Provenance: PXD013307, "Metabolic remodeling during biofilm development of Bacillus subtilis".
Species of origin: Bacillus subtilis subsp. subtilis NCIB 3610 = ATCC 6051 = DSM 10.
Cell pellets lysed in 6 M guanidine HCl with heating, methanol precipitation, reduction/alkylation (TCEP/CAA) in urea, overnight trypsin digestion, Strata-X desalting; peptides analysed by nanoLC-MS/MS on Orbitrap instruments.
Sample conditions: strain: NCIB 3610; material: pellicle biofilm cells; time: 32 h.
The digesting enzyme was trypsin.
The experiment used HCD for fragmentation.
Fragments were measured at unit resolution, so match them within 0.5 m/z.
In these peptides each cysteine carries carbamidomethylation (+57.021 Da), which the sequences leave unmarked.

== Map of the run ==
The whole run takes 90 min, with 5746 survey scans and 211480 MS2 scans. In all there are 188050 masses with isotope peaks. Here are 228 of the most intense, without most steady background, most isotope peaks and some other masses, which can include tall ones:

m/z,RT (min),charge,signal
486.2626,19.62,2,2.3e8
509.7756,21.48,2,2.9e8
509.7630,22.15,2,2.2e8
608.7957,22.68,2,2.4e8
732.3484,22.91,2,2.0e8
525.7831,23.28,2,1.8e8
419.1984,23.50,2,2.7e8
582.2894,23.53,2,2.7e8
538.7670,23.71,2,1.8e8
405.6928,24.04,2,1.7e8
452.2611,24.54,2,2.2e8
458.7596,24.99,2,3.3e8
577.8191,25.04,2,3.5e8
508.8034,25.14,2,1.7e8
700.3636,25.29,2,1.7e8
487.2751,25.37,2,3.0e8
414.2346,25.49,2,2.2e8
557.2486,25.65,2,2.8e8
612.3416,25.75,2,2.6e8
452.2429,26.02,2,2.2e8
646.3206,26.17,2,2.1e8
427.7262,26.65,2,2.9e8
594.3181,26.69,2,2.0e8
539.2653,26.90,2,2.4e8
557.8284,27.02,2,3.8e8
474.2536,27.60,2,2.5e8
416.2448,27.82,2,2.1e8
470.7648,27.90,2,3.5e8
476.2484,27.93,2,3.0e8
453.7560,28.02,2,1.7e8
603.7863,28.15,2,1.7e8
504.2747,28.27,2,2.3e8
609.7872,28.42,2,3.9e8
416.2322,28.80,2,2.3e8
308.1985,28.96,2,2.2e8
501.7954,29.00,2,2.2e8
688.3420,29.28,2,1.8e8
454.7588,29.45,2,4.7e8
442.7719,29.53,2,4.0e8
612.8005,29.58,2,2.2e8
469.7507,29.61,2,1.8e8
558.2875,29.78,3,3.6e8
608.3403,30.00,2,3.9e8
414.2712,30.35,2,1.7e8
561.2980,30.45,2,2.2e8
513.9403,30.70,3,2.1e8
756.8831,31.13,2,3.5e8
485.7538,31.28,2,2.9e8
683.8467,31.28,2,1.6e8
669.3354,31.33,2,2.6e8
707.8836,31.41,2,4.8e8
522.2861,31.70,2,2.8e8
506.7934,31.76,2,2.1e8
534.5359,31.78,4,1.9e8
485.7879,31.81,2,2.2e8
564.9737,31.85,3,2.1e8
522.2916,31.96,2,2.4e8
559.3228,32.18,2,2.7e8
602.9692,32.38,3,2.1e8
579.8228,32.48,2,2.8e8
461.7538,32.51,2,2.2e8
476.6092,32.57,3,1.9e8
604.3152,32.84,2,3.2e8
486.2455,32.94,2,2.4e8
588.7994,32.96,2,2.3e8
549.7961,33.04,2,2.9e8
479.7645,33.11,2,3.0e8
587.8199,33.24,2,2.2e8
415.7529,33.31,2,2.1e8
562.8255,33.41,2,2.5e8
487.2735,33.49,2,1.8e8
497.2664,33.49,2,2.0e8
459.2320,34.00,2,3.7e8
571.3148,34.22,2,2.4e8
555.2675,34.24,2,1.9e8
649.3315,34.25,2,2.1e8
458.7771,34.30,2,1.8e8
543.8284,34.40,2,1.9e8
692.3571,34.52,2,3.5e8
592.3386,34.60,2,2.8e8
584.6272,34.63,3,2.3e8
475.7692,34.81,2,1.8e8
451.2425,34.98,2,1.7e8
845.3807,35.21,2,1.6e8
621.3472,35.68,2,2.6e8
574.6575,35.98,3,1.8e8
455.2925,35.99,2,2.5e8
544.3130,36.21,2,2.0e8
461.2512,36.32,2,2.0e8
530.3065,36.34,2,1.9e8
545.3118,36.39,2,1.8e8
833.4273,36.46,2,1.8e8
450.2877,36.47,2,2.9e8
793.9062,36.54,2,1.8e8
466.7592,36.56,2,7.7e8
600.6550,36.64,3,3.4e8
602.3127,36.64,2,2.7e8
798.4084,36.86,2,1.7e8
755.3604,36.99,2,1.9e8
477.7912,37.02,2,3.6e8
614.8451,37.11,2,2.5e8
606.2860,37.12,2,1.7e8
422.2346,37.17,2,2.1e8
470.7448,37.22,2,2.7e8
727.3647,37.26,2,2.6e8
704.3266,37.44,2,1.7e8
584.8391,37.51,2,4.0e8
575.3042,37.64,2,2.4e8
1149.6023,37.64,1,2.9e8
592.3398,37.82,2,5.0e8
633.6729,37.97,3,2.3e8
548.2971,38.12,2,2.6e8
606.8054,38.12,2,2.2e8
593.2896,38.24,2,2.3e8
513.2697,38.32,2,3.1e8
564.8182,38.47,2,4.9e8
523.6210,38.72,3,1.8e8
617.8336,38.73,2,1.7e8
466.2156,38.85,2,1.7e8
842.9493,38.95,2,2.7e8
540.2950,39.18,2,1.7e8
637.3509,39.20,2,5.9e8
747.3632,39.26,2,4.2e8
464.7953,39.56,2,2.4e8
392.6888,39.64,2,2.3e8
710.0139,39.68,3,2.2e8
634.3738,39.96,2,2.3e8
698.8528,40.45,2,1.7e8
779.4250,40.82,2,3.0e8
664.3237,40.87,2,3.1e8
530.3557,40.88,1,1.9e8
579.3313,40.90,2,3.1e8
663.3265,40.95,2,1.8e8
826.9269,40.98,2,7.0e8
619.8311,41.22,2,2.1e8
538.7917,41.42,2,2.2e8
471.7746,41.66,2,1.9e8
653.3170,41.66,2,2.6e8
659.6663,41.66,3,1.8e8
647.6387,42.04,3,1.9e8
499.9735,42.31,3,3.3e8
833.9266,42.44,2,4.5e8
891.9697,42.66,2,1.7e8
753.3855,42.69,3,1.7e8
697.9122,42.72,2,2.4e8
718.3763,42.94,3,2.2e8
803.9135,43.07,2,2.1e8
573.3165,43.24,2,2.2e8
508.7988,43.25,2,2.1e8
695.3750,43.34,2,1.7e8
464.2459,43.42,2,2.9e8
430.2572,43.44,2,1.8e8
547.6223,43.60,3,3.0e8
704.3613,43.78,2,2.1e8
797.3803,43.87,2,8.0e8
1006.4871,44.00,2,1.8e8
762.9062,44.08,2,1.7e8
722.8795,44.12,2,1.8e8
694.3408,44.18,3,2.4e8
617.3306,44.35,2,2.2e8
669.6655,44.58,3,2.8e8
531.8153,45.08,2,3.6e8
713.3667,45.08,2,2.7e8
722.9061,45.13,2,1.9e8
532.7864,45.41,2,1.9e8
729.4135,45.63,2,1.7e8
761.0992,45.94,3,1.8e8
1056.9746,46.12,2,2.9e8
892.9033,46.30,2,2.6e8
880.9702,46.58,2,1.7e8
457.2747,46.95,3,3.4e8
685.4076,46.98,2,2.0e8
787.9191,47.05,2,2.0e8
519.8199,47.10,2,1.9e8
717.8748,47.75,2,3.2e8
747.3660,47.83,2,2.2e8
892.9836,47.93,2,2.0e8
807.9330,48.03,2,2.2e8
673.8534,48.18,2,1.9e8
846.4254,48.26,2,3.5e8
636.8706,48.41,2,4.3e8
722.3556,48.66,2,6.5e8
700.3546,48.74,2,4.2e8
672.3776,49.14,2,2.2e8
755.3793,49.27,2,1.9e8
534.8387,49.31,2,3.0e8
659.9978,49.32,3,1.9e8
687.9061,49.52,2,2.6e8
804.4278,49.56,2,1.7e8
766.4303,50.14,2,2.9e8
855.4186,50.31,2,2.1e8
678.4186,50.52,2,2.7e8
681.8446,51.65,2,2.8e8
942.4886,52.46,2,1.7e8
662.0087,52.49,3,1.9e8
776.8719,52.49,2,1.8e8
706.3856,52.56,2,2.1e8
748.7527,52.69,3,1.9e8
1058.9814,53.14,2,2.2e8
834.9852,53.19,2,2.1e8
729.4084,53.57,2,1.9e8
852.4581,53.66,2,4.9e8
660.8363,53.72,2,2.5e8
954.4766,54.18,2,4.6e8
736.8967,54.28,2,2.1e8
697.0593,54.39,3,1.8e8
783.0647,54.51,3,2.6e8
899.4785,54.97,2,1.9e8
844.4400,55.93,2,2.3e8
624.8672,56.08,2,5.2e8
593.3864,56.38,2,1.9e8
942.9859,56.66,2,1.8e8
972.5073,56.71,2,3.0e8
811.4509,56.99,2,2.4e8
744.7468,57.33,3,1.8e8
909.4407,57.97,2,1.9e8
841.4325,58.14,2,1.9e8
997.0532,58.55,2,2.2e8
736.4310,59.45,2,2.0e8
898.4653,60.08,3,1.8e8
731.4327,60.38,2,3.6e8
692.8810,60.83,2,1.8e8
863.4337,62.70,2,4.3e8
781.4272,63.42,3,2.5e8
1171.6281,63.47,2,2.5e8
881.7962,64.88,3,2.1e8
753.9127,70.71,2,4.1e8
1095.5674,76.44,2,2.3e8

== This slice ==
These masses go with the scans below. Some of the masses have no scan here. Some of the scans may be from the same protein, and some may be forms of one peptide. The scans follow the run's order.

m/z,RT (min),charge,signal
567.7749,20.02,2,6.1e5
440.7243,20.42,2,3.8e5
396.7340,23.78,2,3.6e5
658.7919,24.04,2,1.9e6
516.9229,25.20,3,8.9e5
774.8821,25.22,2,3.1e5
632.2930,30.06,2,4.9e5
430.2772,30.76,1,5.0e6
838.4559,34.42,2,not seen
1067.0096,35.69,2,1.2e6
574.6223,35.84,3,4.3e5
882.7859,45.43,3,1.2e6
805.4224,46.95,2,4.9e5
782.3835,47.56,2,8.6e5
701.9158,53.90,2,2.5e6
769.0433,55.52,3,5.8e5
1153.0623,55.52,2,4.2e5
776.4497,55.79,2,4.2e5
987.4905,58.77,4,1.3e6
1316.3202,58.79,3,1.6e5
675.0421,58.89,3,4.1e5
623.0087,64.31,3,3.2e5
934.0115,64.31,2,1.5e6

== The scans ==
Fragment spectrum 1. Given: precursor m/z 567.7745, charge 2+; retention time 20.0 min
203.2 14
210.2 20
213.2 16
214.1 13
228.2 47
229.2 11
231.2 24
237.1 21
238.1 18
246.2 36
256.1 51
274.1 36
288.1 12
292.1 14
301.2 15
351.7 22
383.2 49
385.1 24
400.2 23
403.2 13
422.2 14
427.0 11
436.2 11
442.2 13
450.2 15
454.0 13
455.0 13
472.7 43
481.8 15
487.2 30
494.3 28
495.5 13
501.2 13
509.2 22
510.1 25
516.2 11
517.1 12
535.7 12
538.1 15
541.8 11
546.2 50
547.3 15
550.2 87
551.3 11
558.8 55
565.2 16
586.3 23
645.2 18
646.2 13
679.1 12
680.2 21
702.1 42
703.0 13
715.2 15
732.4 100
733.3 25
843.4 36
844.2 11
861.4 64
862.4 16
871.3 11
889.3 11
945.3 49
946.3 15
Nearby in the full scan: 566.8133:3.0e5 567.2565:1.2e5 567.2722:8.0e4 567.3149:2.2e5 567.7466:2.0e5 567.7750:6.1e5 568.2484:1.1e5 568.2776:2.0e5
Matched peaks:
| m/z | ion |
|---|---|
| 246.2 | y2 +VK |
| 383.2 | y3 +H |
| 546.2 | y4 +Y |
| 732.4 | y6 +SV |
| 861.4 | y7 +E |
| 481.8 | y8++ +T |
| 274.1 | b3 +DGT |
| 403.2 | b4 +E |
| 889.3 | b8 |
| 228.2 | y2-H2O |
| 256.1 | b3-H2O |
| 385.1 | b4-H2O |
| 871.3 | b8-H2O |
| 558.8 | p-H2O++ |
| 547.3 | y4 isotope |
| 733.3 | y6 isotope |
| 862.4 | y7 isotope |
Possible identities:
* DGTESVYHVK (high, 99%)

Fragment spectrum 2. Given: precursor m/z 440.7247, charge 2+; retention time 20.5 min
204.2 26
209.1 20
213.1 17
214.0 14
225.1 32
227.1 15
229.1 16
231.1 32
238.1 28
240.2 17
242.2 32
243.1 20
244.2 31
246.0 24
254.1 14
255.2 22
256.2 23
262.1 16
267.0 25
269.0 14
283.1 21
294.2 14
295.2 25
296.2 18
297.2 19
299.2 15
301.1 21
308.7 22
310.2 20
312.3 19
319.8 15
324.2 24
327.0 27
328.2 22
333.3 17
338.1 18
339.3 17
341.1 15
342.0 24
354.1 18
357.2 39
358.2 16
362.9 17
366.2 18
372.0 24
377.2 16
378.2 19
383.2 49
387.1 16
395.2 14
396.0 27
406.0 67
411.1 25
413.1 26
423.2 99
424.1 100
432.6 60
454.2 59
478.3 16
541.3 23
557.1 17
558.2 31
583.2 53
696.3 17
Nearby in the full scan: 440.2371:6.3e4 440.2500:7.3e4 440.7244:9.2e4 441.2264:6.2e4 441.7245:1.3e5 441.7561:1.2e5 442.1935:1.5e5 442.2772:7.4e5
Matched peaks: nothing assigned
Possible identities: no reliable match

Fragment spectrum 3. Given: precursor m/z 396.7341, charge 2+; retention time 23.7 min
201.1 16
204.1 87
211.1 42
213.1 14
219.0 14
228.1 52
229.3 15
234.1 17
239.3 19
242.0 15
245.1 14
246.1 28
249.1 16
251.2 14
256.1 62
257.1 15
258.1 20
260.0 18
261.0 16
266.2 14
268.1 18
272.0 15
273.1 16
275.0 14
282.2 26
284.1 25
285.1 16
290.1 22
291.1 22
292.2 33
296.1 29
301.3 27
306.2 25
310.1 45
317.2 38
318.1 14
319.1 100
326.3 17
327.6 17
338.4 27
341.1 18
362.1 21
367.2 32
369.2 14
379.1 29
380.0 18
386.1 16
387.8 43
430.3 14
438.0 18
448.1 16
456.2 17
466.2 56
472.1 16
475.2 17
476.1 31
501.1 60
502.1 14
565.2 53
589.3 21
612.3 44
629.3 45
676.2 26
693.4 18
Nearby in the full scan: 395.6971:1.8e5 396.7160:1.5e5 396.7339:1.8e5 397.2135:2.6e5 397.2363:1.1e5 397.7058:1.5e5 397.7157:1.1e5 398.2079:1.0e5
Matched peaks:
| m/z | ion |
|---|---|
| 246.1 | y2 +VK |
| 317.2 | y3 +A |
| 430.3 | y4 +I |
| 501.1 | y5 +A |
| 629.3 | y6 +Q |
| 292.2 | b2 +YQ |
| 476.1 | b4 +AI |
| 228.1 | y2-H2O |
| 275.0 | b2-NH3 |
| 387.8 | p-H2O++ |
| 502.1 | y5 isotope |
Possible identities:
* YQAIAVK (high, 98%)

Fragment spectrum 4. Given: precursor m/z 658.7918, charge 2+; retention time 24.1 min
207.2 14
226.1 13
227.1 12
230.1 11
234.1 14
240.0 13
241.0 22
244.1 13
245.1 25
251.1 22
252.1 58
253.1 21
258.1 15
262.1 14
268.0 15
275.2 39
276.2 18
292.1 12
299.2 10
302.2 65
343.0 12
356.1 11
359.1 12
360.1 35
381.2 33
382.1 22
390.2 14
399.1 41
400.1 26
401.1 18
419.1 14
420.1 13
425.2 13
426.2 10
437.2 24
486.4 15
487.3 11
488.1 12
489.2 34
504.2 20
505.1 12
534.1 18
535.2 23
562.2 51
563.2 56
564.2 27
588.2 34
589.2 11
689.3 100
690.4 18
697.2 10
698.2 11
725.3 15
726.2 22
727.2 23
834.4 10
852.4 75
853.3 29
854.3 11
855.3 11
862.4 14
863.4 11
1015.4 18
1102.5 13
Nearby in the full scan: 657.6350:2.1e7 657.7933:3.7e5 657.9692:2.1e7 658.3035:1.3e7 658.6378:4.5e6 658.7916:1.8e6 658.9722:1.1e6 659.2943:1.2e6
Matched peaks:
| m/z | ion |
|---|---|
| 360.1 | y3 +GQR |
| 489.2 | y4 +E |
| 588.2 | y5 +V |
| 689.3 | y6 +T |
| 852.4 | y7 +Y |
| 1015.4 | y8 +Y |
| 302.2 | b3 +ADD |
| 834.4 | y7-H2O |
| 437.2 | a4 |
| 589.2 | y5 isotope |
| 690.4 | y6 isotope |
| 853.3 | y7 isotope |
Possible identities:
* ADDYYTVEGQR (high, 99%)

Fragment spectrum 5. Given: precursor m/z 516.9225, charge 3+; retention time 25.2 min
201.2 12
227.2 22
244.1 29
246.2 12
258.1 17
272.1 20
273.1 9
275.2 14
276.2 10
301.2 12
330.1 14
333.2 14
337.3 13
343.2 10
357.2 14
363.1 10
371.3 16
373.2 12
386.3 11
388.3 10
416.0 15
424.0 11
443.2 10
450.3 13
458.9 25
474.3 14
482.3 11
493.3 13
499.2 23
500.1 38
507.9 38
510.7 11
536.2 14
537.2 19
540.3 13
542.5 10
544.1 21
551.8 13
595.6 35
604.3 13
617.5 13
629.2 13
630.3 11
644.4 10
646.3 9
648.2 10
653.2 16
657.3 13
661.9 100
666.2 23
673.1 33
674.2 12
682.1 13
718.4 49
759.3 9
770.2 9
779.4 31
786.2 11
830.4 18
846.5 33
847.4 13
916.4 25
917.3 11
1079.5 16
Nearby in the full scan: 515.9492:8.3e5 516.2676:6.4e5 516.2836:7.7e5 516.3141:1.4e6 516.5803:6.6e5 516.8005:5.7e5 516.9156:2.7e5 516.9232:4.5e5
Matched peaks:
| m/z | ion |
|---|---|
| 276.2 | y2 +EK |
| 363.1 | y3 +S |
| 537.2 | y5 +SS |
| 666.2 | y6 +E |
| 779.4 | y7 +I |
| 916.4 | y8 +H |
| 458.9 | y8++ |
| 1079.5 | y9 +Y |
| 540.3 | y9++ |
| 604.3 | y10++ +Q |
| 661.9 | y11++ +D |
| 718.4 | y12++ +I |
| 227.2 | b2 +II |
| 258.1 | y2-H2O |
| 917.3 | y8 isotope |
Possible identities:
* IIDQYHIESSSEK (high, 99%)

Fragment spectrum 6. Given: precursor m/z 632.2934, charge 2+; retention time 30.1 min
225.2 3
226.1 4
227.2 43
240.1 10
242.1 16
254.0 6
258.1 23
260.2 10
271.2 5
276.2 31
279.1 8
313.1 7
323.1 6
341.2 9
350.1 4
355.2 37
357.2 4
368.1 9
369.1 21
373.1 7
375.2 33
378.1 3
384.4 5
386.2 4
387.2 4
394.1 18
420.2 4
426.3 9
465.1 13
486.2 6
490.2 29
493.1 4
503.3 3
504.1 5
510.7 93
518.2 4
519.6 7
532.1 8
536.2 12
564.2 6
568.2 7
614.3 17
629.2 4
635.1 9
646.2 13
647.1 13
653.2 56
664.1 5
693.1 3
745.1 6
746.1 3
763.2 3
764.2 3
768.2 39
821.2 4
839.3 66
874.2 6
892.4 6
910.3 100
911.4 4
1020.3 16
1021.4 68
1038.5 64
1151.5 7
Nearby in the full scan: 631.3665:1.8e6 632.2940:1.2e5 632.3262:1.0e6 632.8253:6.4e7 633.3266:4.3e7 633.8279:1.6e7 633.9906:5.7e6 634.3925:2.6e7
Matched peaks: nothing assigned
Possible identities: none found

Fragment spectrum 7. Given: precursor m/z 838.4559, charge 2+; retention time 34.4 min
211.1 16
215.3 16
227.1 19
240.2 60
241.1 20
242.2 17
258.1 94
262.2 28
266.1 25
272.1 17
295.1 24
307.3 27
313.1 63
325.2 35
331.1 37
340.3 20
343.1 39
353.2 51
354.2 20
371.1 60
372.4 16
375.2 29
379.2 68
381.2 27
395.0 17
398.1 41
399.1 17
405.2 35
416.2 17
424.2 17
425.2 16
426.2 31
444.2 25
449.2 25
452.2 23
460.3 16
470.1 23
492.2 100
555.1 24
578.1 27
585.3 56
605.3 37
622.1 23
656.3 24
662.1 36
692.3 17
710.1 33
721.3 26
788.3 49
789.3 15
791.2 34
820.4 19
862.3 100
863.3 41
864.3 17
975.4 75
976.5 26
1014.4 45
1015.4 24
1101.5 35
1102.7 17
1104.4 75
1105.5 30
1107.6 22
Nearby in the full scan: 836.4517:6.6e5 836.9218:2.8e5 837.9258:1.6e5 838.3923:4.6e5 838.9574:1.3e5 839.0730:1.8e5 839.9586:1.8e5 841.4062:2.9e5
Matched peaks:
| m/z | ion |
|---|---|
| 262.2 | y2 +DK |
| 375.2 | y3 +I |
| 585.3 | y5 +PI |
| 656.3 | y6 +A |
| 1107.6 | y10 |
| 710.1 | y13++ +IVV |
| 258.1 | b2 +EQ |
| 371.1 | b3 +I |
| 470.1 | b4 +V |
| 353.2 | b3-H2O |
| 452.2 | b4-H2O |
| 343.1 | a3 |
Possible identities:
* EQIVVQDAHAPIIDK (high, 99%)

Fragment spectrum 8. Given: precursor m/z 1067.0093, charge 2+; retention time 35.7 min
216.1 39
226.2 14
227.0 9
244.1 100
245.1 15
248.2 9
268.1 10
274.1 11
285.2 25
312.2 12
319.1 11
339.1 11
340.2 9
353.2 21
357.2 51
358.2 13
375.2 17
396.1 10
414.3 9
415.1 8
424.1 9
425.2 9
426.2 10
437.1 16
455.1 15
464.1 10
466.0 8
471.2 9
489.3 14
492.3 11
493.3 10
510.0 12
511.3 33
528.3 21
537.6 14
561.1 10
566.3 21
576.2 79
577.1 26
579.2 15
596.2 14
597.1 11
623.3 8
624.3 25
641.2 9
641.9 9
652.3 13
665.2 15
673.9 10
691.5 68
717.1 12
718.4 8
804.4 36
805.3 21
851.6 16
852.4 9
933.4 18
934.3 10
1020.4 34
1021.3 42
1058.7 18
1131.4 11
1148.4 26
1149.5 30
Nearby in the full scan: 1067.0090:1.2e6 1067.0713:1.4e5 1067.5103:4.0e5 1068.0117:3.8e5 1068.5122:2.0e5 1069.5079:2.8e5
Matched peaks:
| m/z | ion |
|---|---|
| 274.1 | y2 +VR |
| 375.2 | y3 +T |
| 489.3 | y4 +N |
| 576.2 | y5 +S |
| 691.5 | y6 +D |
| 804.4 | y7 +I |
| 933.4 | y8 +E |
| 1020.4 | y9 +S |
| 1148.4 | y10 +Q |
| 244.1 | b2 +NE |
| 357.2 | b3 +L |
| 471.2 | b4 +N |
| 528.3 | b5 +G |
| 641.2 | b6 +L |
| 226.2 | b2-H2O |
| 339.1 | b3-H2O |
| 623.3 | b6-H2O |
| 624.3 | b6-NH3 |
| 216.1 | a2 |
| 358.2 | b3 isotope |
| 577.1 | y5 isotope |
| 805.3 | y7 isotope |
| 934.3 | y8 isotope |
Possible identities:
* NELNGLQDTQSEIDSNTVR (high, 99%)

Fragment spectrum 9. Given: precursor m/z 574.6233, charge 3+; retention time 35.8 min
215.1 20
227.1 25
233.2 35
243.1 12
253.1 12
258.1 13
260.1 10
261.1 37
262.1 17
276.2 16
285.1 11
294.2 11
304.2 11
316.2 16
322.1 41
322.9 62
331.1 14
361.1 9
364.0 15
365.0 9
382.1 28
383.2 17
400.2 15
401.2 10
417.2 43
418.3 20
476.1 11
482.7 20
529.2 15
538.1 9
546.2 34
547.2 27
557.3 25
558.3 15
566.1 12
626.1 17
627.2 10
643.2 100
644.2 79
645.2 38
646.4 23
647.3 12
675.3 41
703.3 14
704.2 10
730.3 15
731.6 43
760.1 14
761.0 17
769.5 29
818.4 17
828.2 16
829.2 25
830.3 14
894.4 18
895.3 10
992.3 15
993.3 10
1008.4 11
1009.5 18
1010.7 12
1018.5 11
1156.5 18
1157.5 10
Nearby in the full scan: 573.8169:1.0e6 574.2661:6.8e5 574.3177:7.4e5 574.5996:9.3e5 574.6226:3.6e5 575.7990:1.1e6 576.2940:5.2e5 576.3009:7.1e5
Matched peaks:
| m/z | ion |
|---|---|
| 294.2 | y2 +FK |
| 703.3 | y6 |
| 818.4 | y7 +D |
| 1018.5 | y9 +SI |
| 675.3 | y13++ |
| 731.6 | y14++ +I |
| 261.1 | b2 +ME |
| 276.2 | y2-H2O |
| 243.1 | b2-H2O |
| 557.3 | b6-H2O |
| 233.2 | a2 |
Possible identities:
* MEIGSGESIDGRPVFK (fairly high, 90%)

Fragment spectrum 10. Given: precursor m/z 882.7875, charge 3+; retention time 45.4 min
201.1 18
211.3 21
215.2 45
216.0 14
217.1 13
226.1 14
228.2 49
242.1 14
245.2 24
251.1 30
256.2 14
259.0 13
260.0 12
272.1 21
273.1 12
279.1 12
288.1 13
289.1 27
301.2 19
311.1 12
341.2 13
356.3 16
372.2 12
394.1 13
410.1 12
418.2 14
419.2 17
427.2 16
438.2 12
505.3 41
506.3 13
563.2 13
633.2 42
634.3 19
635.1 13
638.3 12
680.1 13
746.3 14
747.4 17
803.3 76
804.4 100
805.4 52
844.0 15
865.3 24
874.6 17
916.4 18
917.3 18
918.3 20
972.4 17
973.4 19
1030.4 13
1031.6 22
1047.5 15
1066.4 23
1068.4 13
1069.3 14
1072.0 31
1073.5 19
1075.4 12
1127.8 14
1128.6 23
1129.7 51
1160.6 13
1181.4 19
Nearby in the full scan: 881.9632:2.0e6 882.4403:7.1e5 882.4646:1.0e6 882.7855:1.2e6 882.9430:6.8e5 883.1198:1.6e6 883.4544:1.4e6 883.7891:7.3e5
Matched peaks:
| m/z | ion |
|---|---|
| 289.1 | y2 +NR |
| 418.2 | y3 +E |
| 505.3 | y4 +S |
| 633.2 | y5 +Q |
| 746.3 | y6 +L |
| 803.3 | y7 +G |
| 916.4 | y8 +L |
| 1030.4 | y9 +N |
| 215.2 | b2 +TI |
| 972.4 | b8 |
| 1072.0 | b19++ |
| 272.1 | y2-NH3 |
| 680.1 | b12++ or y12++ |
| 506.3 | y4 isotope |
| 634.3 | y5 isotope |
Possible identities:
* TIYVRPLEVTDAEENLGLQSENR (high, 99%)

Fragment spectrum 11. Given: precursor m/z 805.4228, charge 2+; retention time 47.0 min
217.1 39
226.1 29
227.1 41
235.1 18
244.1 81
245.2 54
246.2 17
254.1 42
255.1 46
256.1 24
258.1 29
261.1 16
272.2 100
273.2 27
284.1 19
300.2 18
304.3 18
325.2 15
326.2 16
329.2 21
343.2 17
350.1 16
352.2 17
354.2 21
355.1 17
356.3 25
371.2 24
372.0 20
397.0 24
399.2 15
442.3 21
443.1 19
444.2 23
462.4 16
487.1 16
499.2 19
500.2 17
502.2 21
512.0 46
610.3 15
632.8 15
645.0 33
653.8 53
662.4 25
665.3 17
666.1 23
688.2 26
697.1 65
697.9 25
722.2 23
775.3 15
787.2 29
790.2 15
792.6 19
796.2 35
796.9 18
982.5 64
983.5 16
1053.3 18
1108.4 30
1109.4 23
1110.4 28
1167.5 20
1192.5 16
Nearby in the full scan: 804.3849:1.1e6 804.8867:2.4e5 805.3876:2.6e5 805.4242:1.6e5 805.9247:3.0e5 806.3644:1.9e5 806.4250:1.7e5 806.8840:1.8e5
Matched peaks:
| m/z | ion |
|---|---|
| 261.1 | y2 +NK |
| 502.2 | y4 +QL |
| 665.3 | y5 +Y |
| 722.2 | y6 +G |
| 982.5 | y8 +PY |
| 1053.3 | y9 +A |
| 300.2 | b2 +WI |
| 444.2 | b4 +SG |
| 1108.4 | b10 |
| 356.3 | y3-H2O |
| 610.3 | b6-H2O |
| 272.2 | a2 |
| 796.2 | p-H2O++ |
| 983.5 | y8 isotope |
| 1109.4 | b10 isotope |
Possible identities:
* WISGLAPYGYQLNK (high, 98%)

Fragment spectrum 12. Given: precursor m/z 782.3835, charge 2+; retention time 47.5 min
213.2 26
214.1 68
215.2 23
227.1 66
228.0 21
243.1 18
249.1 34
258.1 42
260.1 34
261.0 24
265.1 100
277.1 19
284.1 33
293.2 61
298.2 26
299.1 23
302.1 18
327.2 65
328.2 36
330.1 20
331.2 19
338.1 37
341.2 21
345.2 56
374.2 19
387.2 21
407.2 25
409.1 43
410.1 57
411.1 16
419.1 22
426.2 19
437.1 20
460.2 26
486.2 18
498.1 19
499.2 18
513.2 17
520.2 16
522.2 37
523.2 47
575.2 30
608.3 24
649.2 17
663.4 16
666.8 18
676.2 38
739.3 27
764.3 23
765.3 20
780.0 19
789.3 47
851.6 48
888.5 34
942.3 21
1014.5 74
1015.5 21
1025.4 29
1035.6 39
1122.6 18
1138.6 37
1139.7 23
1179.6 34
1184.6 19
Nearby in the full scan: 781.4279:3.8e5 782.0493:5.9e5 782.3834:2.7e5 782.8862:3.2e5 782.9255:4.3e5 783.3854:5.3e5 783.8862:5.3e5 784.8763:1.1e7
Matched peaks:
| m/z | ion |
|---|---|
| 260.1 | y2 +LK |
| 407.2 | y3 +F |
| 520.2 | y4 +L |
| 649.2 | y5 +E |
| 764.3 | y6 +D |
| 851.6 | y7 +S |
| 426.2 | y7++ |
| 1014.5 | y8 +Y |
| 1184.6 | y10 +GI |
| 293.2 | b2 +YE |
| 437.1 | b4 +SG |
| 419.1 | b4-H2O |
| 265.1 | a2 |
| 1015.5 | y8 isotope |
Possible identities:
* YESGIYSDELFLK (high, 99%)

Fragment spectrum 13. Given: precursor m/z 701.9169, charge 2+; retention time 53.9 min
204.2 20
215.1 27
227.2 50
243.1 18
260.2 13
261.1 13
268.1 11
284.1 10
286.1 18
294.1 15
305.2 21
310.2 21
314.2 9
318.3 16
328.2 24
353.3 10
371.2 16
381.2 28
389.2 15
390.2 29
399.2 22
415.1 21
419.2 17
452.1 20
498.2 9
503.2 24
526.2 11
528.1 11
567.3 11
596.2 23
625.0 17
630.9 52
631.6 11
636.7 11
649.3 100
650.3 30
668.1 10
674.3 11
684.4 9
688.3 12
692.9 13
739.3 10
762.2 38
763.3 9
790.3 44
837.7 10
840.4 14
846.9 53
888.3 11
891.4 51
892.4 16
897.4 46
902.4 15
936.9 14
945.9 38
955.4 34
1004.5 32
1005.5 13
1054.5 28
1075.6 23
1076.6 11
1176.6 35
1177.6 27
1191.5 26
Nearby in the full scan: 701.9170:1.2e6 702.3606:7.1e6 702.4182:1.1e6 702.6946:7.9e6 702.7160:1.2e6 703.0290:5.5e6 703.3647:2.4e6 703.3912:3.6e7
Matched peaks:
| m/z | ion |
|---|---|
| 260.2 | y2 +LK |
| 389.2 | y3 +E |
| 649.3 | y5 +PY |
| 891.4 | y7 +EI |
| 1004.5 | y8 +I |
| 1075.6 | y9 +A |
| 1176.6 | y10 +T |
| 227.2 | b2 +IL |
| 328.2 | b3 +T |
| 399.2 | b4 +A |
| 243.1 | y2-NH3 |
| 310.2 | b3-H2O |
| 381.2 | b4-H2O |
| 371.2 | a4 or y3-H2O |
| 692.9 | p-H2O++ |
| 650.3 | y5 isotope |
| 892.4 | y7 isotope |
| 1005.5 | y8 isotope |
| 1076.6 | y9 isotope |
| 1177.6 | y10 isotope |
Possible identities:
* ILTAIEIPYELK (high, 99%)

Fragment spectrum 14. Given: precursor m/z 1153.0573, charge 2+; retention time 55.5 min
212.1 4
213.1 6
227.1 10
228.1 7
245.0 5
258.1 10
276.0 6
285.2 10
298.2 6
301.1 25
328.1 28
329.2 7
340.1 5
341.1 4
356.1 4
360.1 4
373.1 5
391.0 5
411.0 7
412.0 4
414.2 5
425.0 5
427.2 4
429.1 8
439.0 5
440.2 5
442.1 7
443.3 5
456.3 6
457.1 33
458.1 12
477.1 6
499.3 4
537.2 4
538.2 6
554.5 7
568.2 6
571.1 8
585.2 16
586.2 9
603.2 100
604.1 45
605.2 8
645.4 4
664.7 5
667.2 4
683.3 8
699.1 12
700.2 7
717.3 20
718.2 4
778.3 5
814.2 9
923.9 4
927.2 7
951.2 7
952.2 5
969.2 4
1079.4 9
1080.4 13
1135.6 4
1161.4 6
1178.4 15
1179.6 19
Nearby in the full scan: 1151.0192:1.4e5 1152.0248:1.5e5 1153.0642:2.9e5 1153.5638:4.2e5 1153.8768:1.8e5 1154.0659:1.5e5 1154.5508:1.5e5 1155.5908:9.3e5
Matched peaks:
| m/z | ion |
|---|---|
| 276.0 | y2 +EQ |
| 391.0 | y3 +D |
| 603.2 | y5 +PD |
| 717.3 | y6 +N |
| 285.2 | b3 +ING |
| 699.1 | b6 +VWE |
| 814.2 | b7 +D |
| 951.2 | b8 +H |
| 1079.4 | b9 +Q |
| 1178.4 | b10 +V |
| 258.1 | y2-H2O |
| 373.1 | y3-H2O |
| 585.2 | y5-H2O |
| 1161.4 | b10-NH3 |
| 356.1 | a4 |
| 604.1 | y5 isotope |
| 718.2 | y6 isotope |
| 952.2 | b8 isotope |
Possible identities:
* INGVWEDHQVLAILNPDDEQ (high, 99%)

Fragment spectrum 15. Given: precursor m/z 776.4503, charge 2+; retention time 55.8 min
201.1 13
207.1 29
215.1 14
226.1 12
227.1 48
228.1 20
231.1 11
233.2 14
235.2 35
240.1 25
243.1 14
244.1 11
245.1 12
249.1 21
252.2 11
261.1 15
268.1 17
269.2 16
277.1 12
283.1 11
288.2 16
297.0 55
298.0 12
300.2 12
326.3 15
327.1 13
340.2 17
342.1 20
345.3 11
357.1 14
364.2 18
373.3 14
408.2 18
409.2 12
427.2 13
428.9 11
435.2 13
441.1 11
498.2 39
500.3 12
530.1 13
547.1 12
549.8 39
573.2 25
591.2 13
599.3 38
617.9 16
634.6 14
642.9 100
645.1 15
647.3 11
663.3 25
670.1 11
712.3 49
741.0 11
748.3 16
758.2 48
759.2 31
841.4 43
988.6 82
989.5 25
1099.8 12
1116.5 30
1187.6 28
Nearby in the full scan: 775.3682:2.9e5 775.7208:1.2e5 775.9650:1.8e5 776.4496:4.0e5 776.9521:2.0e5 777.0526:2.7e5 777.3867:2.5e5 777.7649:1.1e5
Matched peaks:
| m/z | ion |
|---|---|
| 288.2 | y2 +LR |
| 498.2 | y4 +PI |
| 599.3 | y5 +T |
| 712.3 | y6 +I |
| 841.4 | y7 +E |
| 988.6 | y8 +F |
| 1116.5 | y9 +Q |
| 1187.6 | y10 +A |
| 642.9 | y11++ +P |
| 268.1 | b3 +GPI |
| 547.1 | b6-NH3 |
| 240.1 | a3 |
| 408.2 | a5 |
| 989.5 | y8 isotope |
Possible identities:
* GPIPAQFEITPILR (high, 99%)

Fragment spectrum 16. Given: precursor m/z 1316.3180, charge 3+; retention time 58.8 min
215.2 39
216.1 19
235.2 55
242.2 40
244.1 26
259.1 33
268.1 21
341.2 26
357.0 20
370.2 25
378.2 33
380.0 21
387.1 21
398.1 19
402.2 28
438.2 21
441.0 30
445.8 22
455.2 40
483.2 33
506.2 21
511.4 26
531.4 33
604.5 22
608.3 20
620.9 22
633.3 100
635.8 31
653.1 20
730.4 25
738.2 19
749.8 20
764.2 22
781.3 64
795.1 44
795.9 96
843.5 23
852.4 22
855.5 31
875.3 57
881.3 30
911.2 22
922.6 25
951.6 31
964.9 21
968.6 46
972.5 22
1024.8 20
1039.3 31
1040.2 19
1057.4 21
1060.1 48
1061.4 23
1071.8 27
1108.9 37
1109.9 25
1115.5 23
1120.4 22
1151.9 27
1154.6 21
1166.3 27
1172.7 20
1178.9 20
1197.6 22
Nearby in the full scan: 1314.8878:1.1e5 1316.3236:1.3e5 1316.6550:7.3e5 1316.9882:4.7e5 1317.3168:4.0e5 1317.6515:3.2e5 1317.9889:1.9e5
Matched peaks:
| m/z | ion |
|---|---|
| 506.2 | y4 |
| 653.1 | y5 +F |
| 781.3 | y6 +Q |
| 1057.4 | y8 +FE |
| 1108.9 | y18++ |
| 1166.3 | y19++ +N |
| 215.2 | b2 +TI |
| 378.2 | b3 +Y |
| 633.3 | b5 +VR |
| 730.4 | b6 +P |
| 843.5 | b7 +L |
| 972.5 | b8 +E |
| 1172.7 | b10 +VT |
| 922.6 | b16++ |
| 1115.5 | b20++ |
| 402.2 | y3-NH3 |
| 1154.6 | b10-H2O |
| 1071.8 | b19++ or b9 |
Possible identities:
* TIYVRPLEVTDAEENLGLQSENRDFFEQFSMIR (high, 99%)

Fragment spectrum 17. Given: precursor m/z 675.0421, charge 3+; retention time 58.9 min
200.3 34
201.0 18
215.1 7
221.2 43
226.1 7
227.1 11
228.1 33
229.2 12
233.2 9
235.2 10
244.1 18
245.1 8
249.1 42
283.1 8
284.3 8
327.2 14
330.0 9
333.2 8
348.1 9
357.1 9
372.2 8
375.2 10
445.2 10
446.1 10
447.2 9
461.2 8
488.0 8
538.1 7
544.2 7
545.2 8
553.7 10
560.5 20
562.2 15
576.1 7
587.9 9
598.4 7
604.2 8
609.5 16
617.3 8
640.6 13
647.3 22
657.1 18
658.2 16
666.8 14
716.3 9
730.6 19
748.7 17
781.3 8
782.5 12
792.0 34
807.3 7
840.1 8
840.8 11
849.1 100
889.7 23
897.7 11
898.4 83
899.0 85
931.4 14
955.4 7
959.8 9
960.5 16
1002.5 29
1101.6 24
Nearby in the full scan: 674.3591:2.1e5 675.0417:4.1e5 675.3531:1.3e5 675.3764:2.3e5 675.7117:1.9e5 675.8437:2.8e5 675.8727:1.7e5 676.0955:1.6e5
Matched peaks:
| m/z | ion |
|---|---|
| 553.7 | y9++ |
| 666.8 | y11++ +NI |
| 445.2 | y11+++ |
| 748.7 | y12++ +Y |
| 792.0 | y13++ +S |
| 849.1 | y14++ +N |
| 898.4 | y15++ +V |
| 955.4 | y16++ +I |
| 228.1 | b2 +NI |
| 327.2 | b3 +V |
| 221.2 | b4++ +N |
| 781.3 | b14-H2O++ |
| 200.3 | a2 |
Possible identities:
* NIVNSYNITNILGYLRR (high, 99%)

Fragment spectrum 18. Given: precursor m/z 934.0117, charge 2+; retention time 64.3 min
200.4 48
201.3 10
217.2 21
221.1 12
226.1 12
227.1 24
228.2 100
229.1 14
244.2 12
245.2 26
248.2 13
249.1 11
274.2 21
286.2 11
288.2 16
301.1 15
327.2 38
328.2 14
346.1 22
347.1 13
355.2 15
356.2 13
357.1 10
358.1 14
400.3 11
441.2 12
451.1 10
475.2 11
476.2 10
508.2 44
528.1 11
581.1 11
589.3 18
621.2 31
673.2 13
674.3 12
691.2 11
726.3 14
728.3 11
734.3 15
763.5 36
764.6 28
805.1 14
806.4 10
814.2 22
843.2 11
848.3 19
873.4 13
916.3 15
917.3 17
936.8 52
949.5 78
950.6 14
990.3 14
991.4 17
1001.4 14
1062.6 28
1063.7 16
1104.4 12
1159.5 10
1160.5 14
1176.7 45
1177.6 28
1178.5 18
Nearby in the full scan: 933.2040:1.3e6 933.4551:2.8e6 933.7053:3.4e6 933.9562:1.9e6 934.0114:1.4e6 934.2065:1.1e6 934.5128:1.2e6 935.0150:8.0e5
Relative to scan 17, this peptide measures about 156.10 Da lighter. Recurring here: that scan's b2 and b3. Moved by the same mass, divided by the ion's charge: that scan's y9++ to 475.2 (y8++ here).
Matched peaks:
| m/z | ion |
|---|---|
| 288.2 | y2 +LR |
| 451.1 | y3 +Y |
| 508.2 | y4 +G |
| 621.2 | y5 +L |
| 734.3 | y6 +I |
| 949.5 | y8 +TN |
| 475.2 | y8++ |
| 1062.6 | y9 +I |
| 1176.7 | y10 +N |
| 228.2 | b2 +NI |
| 327.2 | b3 +V |
| 441.2 | b4 +N |
| 528.1 | b5 +S |
| 691.2 | b6 +Y |
| 673.2 | b6-H2O |
| 1001.4 | b9-H2O |
| 200.4 | a2 |
| 950.6 | y8 isotope |
| 1063.7 | y9 isotope |
| 1177.6 | y10 isotope |
Possible identities:
* NIVNSYNITNILGYLR (high, 99%)

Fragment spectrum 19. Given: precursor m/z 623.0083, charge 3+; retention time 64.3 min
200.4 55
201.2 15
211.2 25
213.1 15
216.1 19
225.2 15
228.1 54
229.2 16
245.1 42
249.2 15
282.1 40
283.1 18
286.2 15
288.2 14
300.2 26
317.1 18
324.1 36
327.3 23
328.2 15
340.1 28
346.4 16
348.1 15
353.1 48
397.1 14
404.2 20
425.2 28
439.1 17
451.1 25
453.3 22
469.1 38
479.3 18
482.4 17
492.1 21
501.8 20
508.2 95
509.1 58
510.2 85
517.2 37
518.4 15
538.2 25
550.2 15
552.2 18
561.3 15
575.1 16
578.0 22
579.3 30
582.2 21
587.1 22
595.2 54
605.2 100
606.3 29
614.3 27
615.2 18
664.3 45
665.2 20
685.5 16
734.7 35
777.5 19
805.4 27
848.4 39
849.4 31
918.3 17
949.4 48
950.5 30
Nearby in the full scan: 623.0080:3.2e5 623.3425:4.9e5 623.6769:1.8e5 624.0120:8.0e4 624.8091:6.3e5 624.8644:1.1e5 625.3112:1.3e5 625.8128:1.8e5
Same neutral mass as scan 18, at another charge and at about the same time. Shared peaks include that scan's b2, b3, y2, y3, y4, y6 and y8.
Matched peaks:
| m/z | ion |
|---|---|
| 288.2 | y2 +LR |
| 451.1 | y3 +Y |
| 508.2 | y4 +G |
| 734.7 | y6 +IL |
| 848.4 | y7 +N |
| 949.4 | y8 +T |
| 228.1 | b2 +NI |
| 327.3 | b3 +V |
| 805.4 | b7 |
| 918.3 | b8 +I |
| 510.2 | b9++ +T |
| 950.5 | y8 isotope |
Possible identities:
* NIVNSYNITNILGYLR (high, 99%)

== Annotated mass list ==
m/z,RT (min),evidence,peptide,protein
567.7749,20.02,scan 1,DGTESVYHVK,yokA
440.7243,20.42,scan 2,unknown,-
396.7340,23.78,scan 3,YQAIAVK,yokA
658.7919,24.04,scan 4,ADDYYTVEGQR,yjcK
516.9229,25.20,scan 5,IIDQYHIESSSEK,yokA
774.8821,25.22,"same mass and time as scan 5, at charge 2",IIDQYHIESSSEK,yokA
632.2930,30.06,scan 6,unknown,-
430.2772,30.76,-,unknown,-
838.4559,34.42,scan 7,EQIVVQDAHAPIIDK,yokA
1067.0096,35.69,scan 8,NELNGLQDTQSEIDSNTVR,yokA
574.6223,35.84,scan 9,MEIGSGESIDGRPVFK,yokA
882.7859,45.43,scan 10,TIYVRPLEVTDAEENLGLQSENR,yjcK
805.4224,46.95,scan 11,WISGLAPYGYQLNK,yokA
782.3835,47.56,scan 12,YESGIYSDELFLK,yokA
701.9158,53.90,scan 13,ILTAIEIPYELK,yokA
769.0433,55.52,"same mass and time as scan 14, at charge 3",INGVWEDHQVLAILNPDDEQ,yjcK
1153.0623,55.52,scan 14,INGVWEDHQVLAILNPDDEQ,yjcK
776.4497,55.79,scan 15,GPIPAQFEITPILR,yokA
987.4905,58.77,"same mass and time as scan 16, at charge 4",TIYVRPLEVTDAEENLGLQSENRDFFEQFSMIR,yjcK
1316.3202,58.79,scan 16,TIYVRPLEVTDAEENLGLQSENRDFFEQFSMIR,yjcK
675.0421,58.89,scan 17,NIVNSYNITNILGYLRR,yokA
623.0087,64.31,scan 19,NIVNSYNITNILGYLR,yokA
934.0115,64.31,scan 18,NIVNSYNITNILGYLR,yokA

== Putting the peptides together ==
- Scans 1, 3, 5, 7, 8, 9, 11, 12, 13, 15, 17, 18 and 19: 12 peptides of Resolvase homolog YokA (yokA, O32006). These scans cover residues 5-21, 47-74, 85-91, 167-180, 272-286, 340-349, 431-443, 460-478, 484-496 and 518-531 of its 545 residues.
- Scans 4, 10, 14 and 16: 4 peptides of Probable N-acetyltransferase YjcK (yjcK, O31633). These scans cover residues 6-49 and 162-181 of its 181 residues.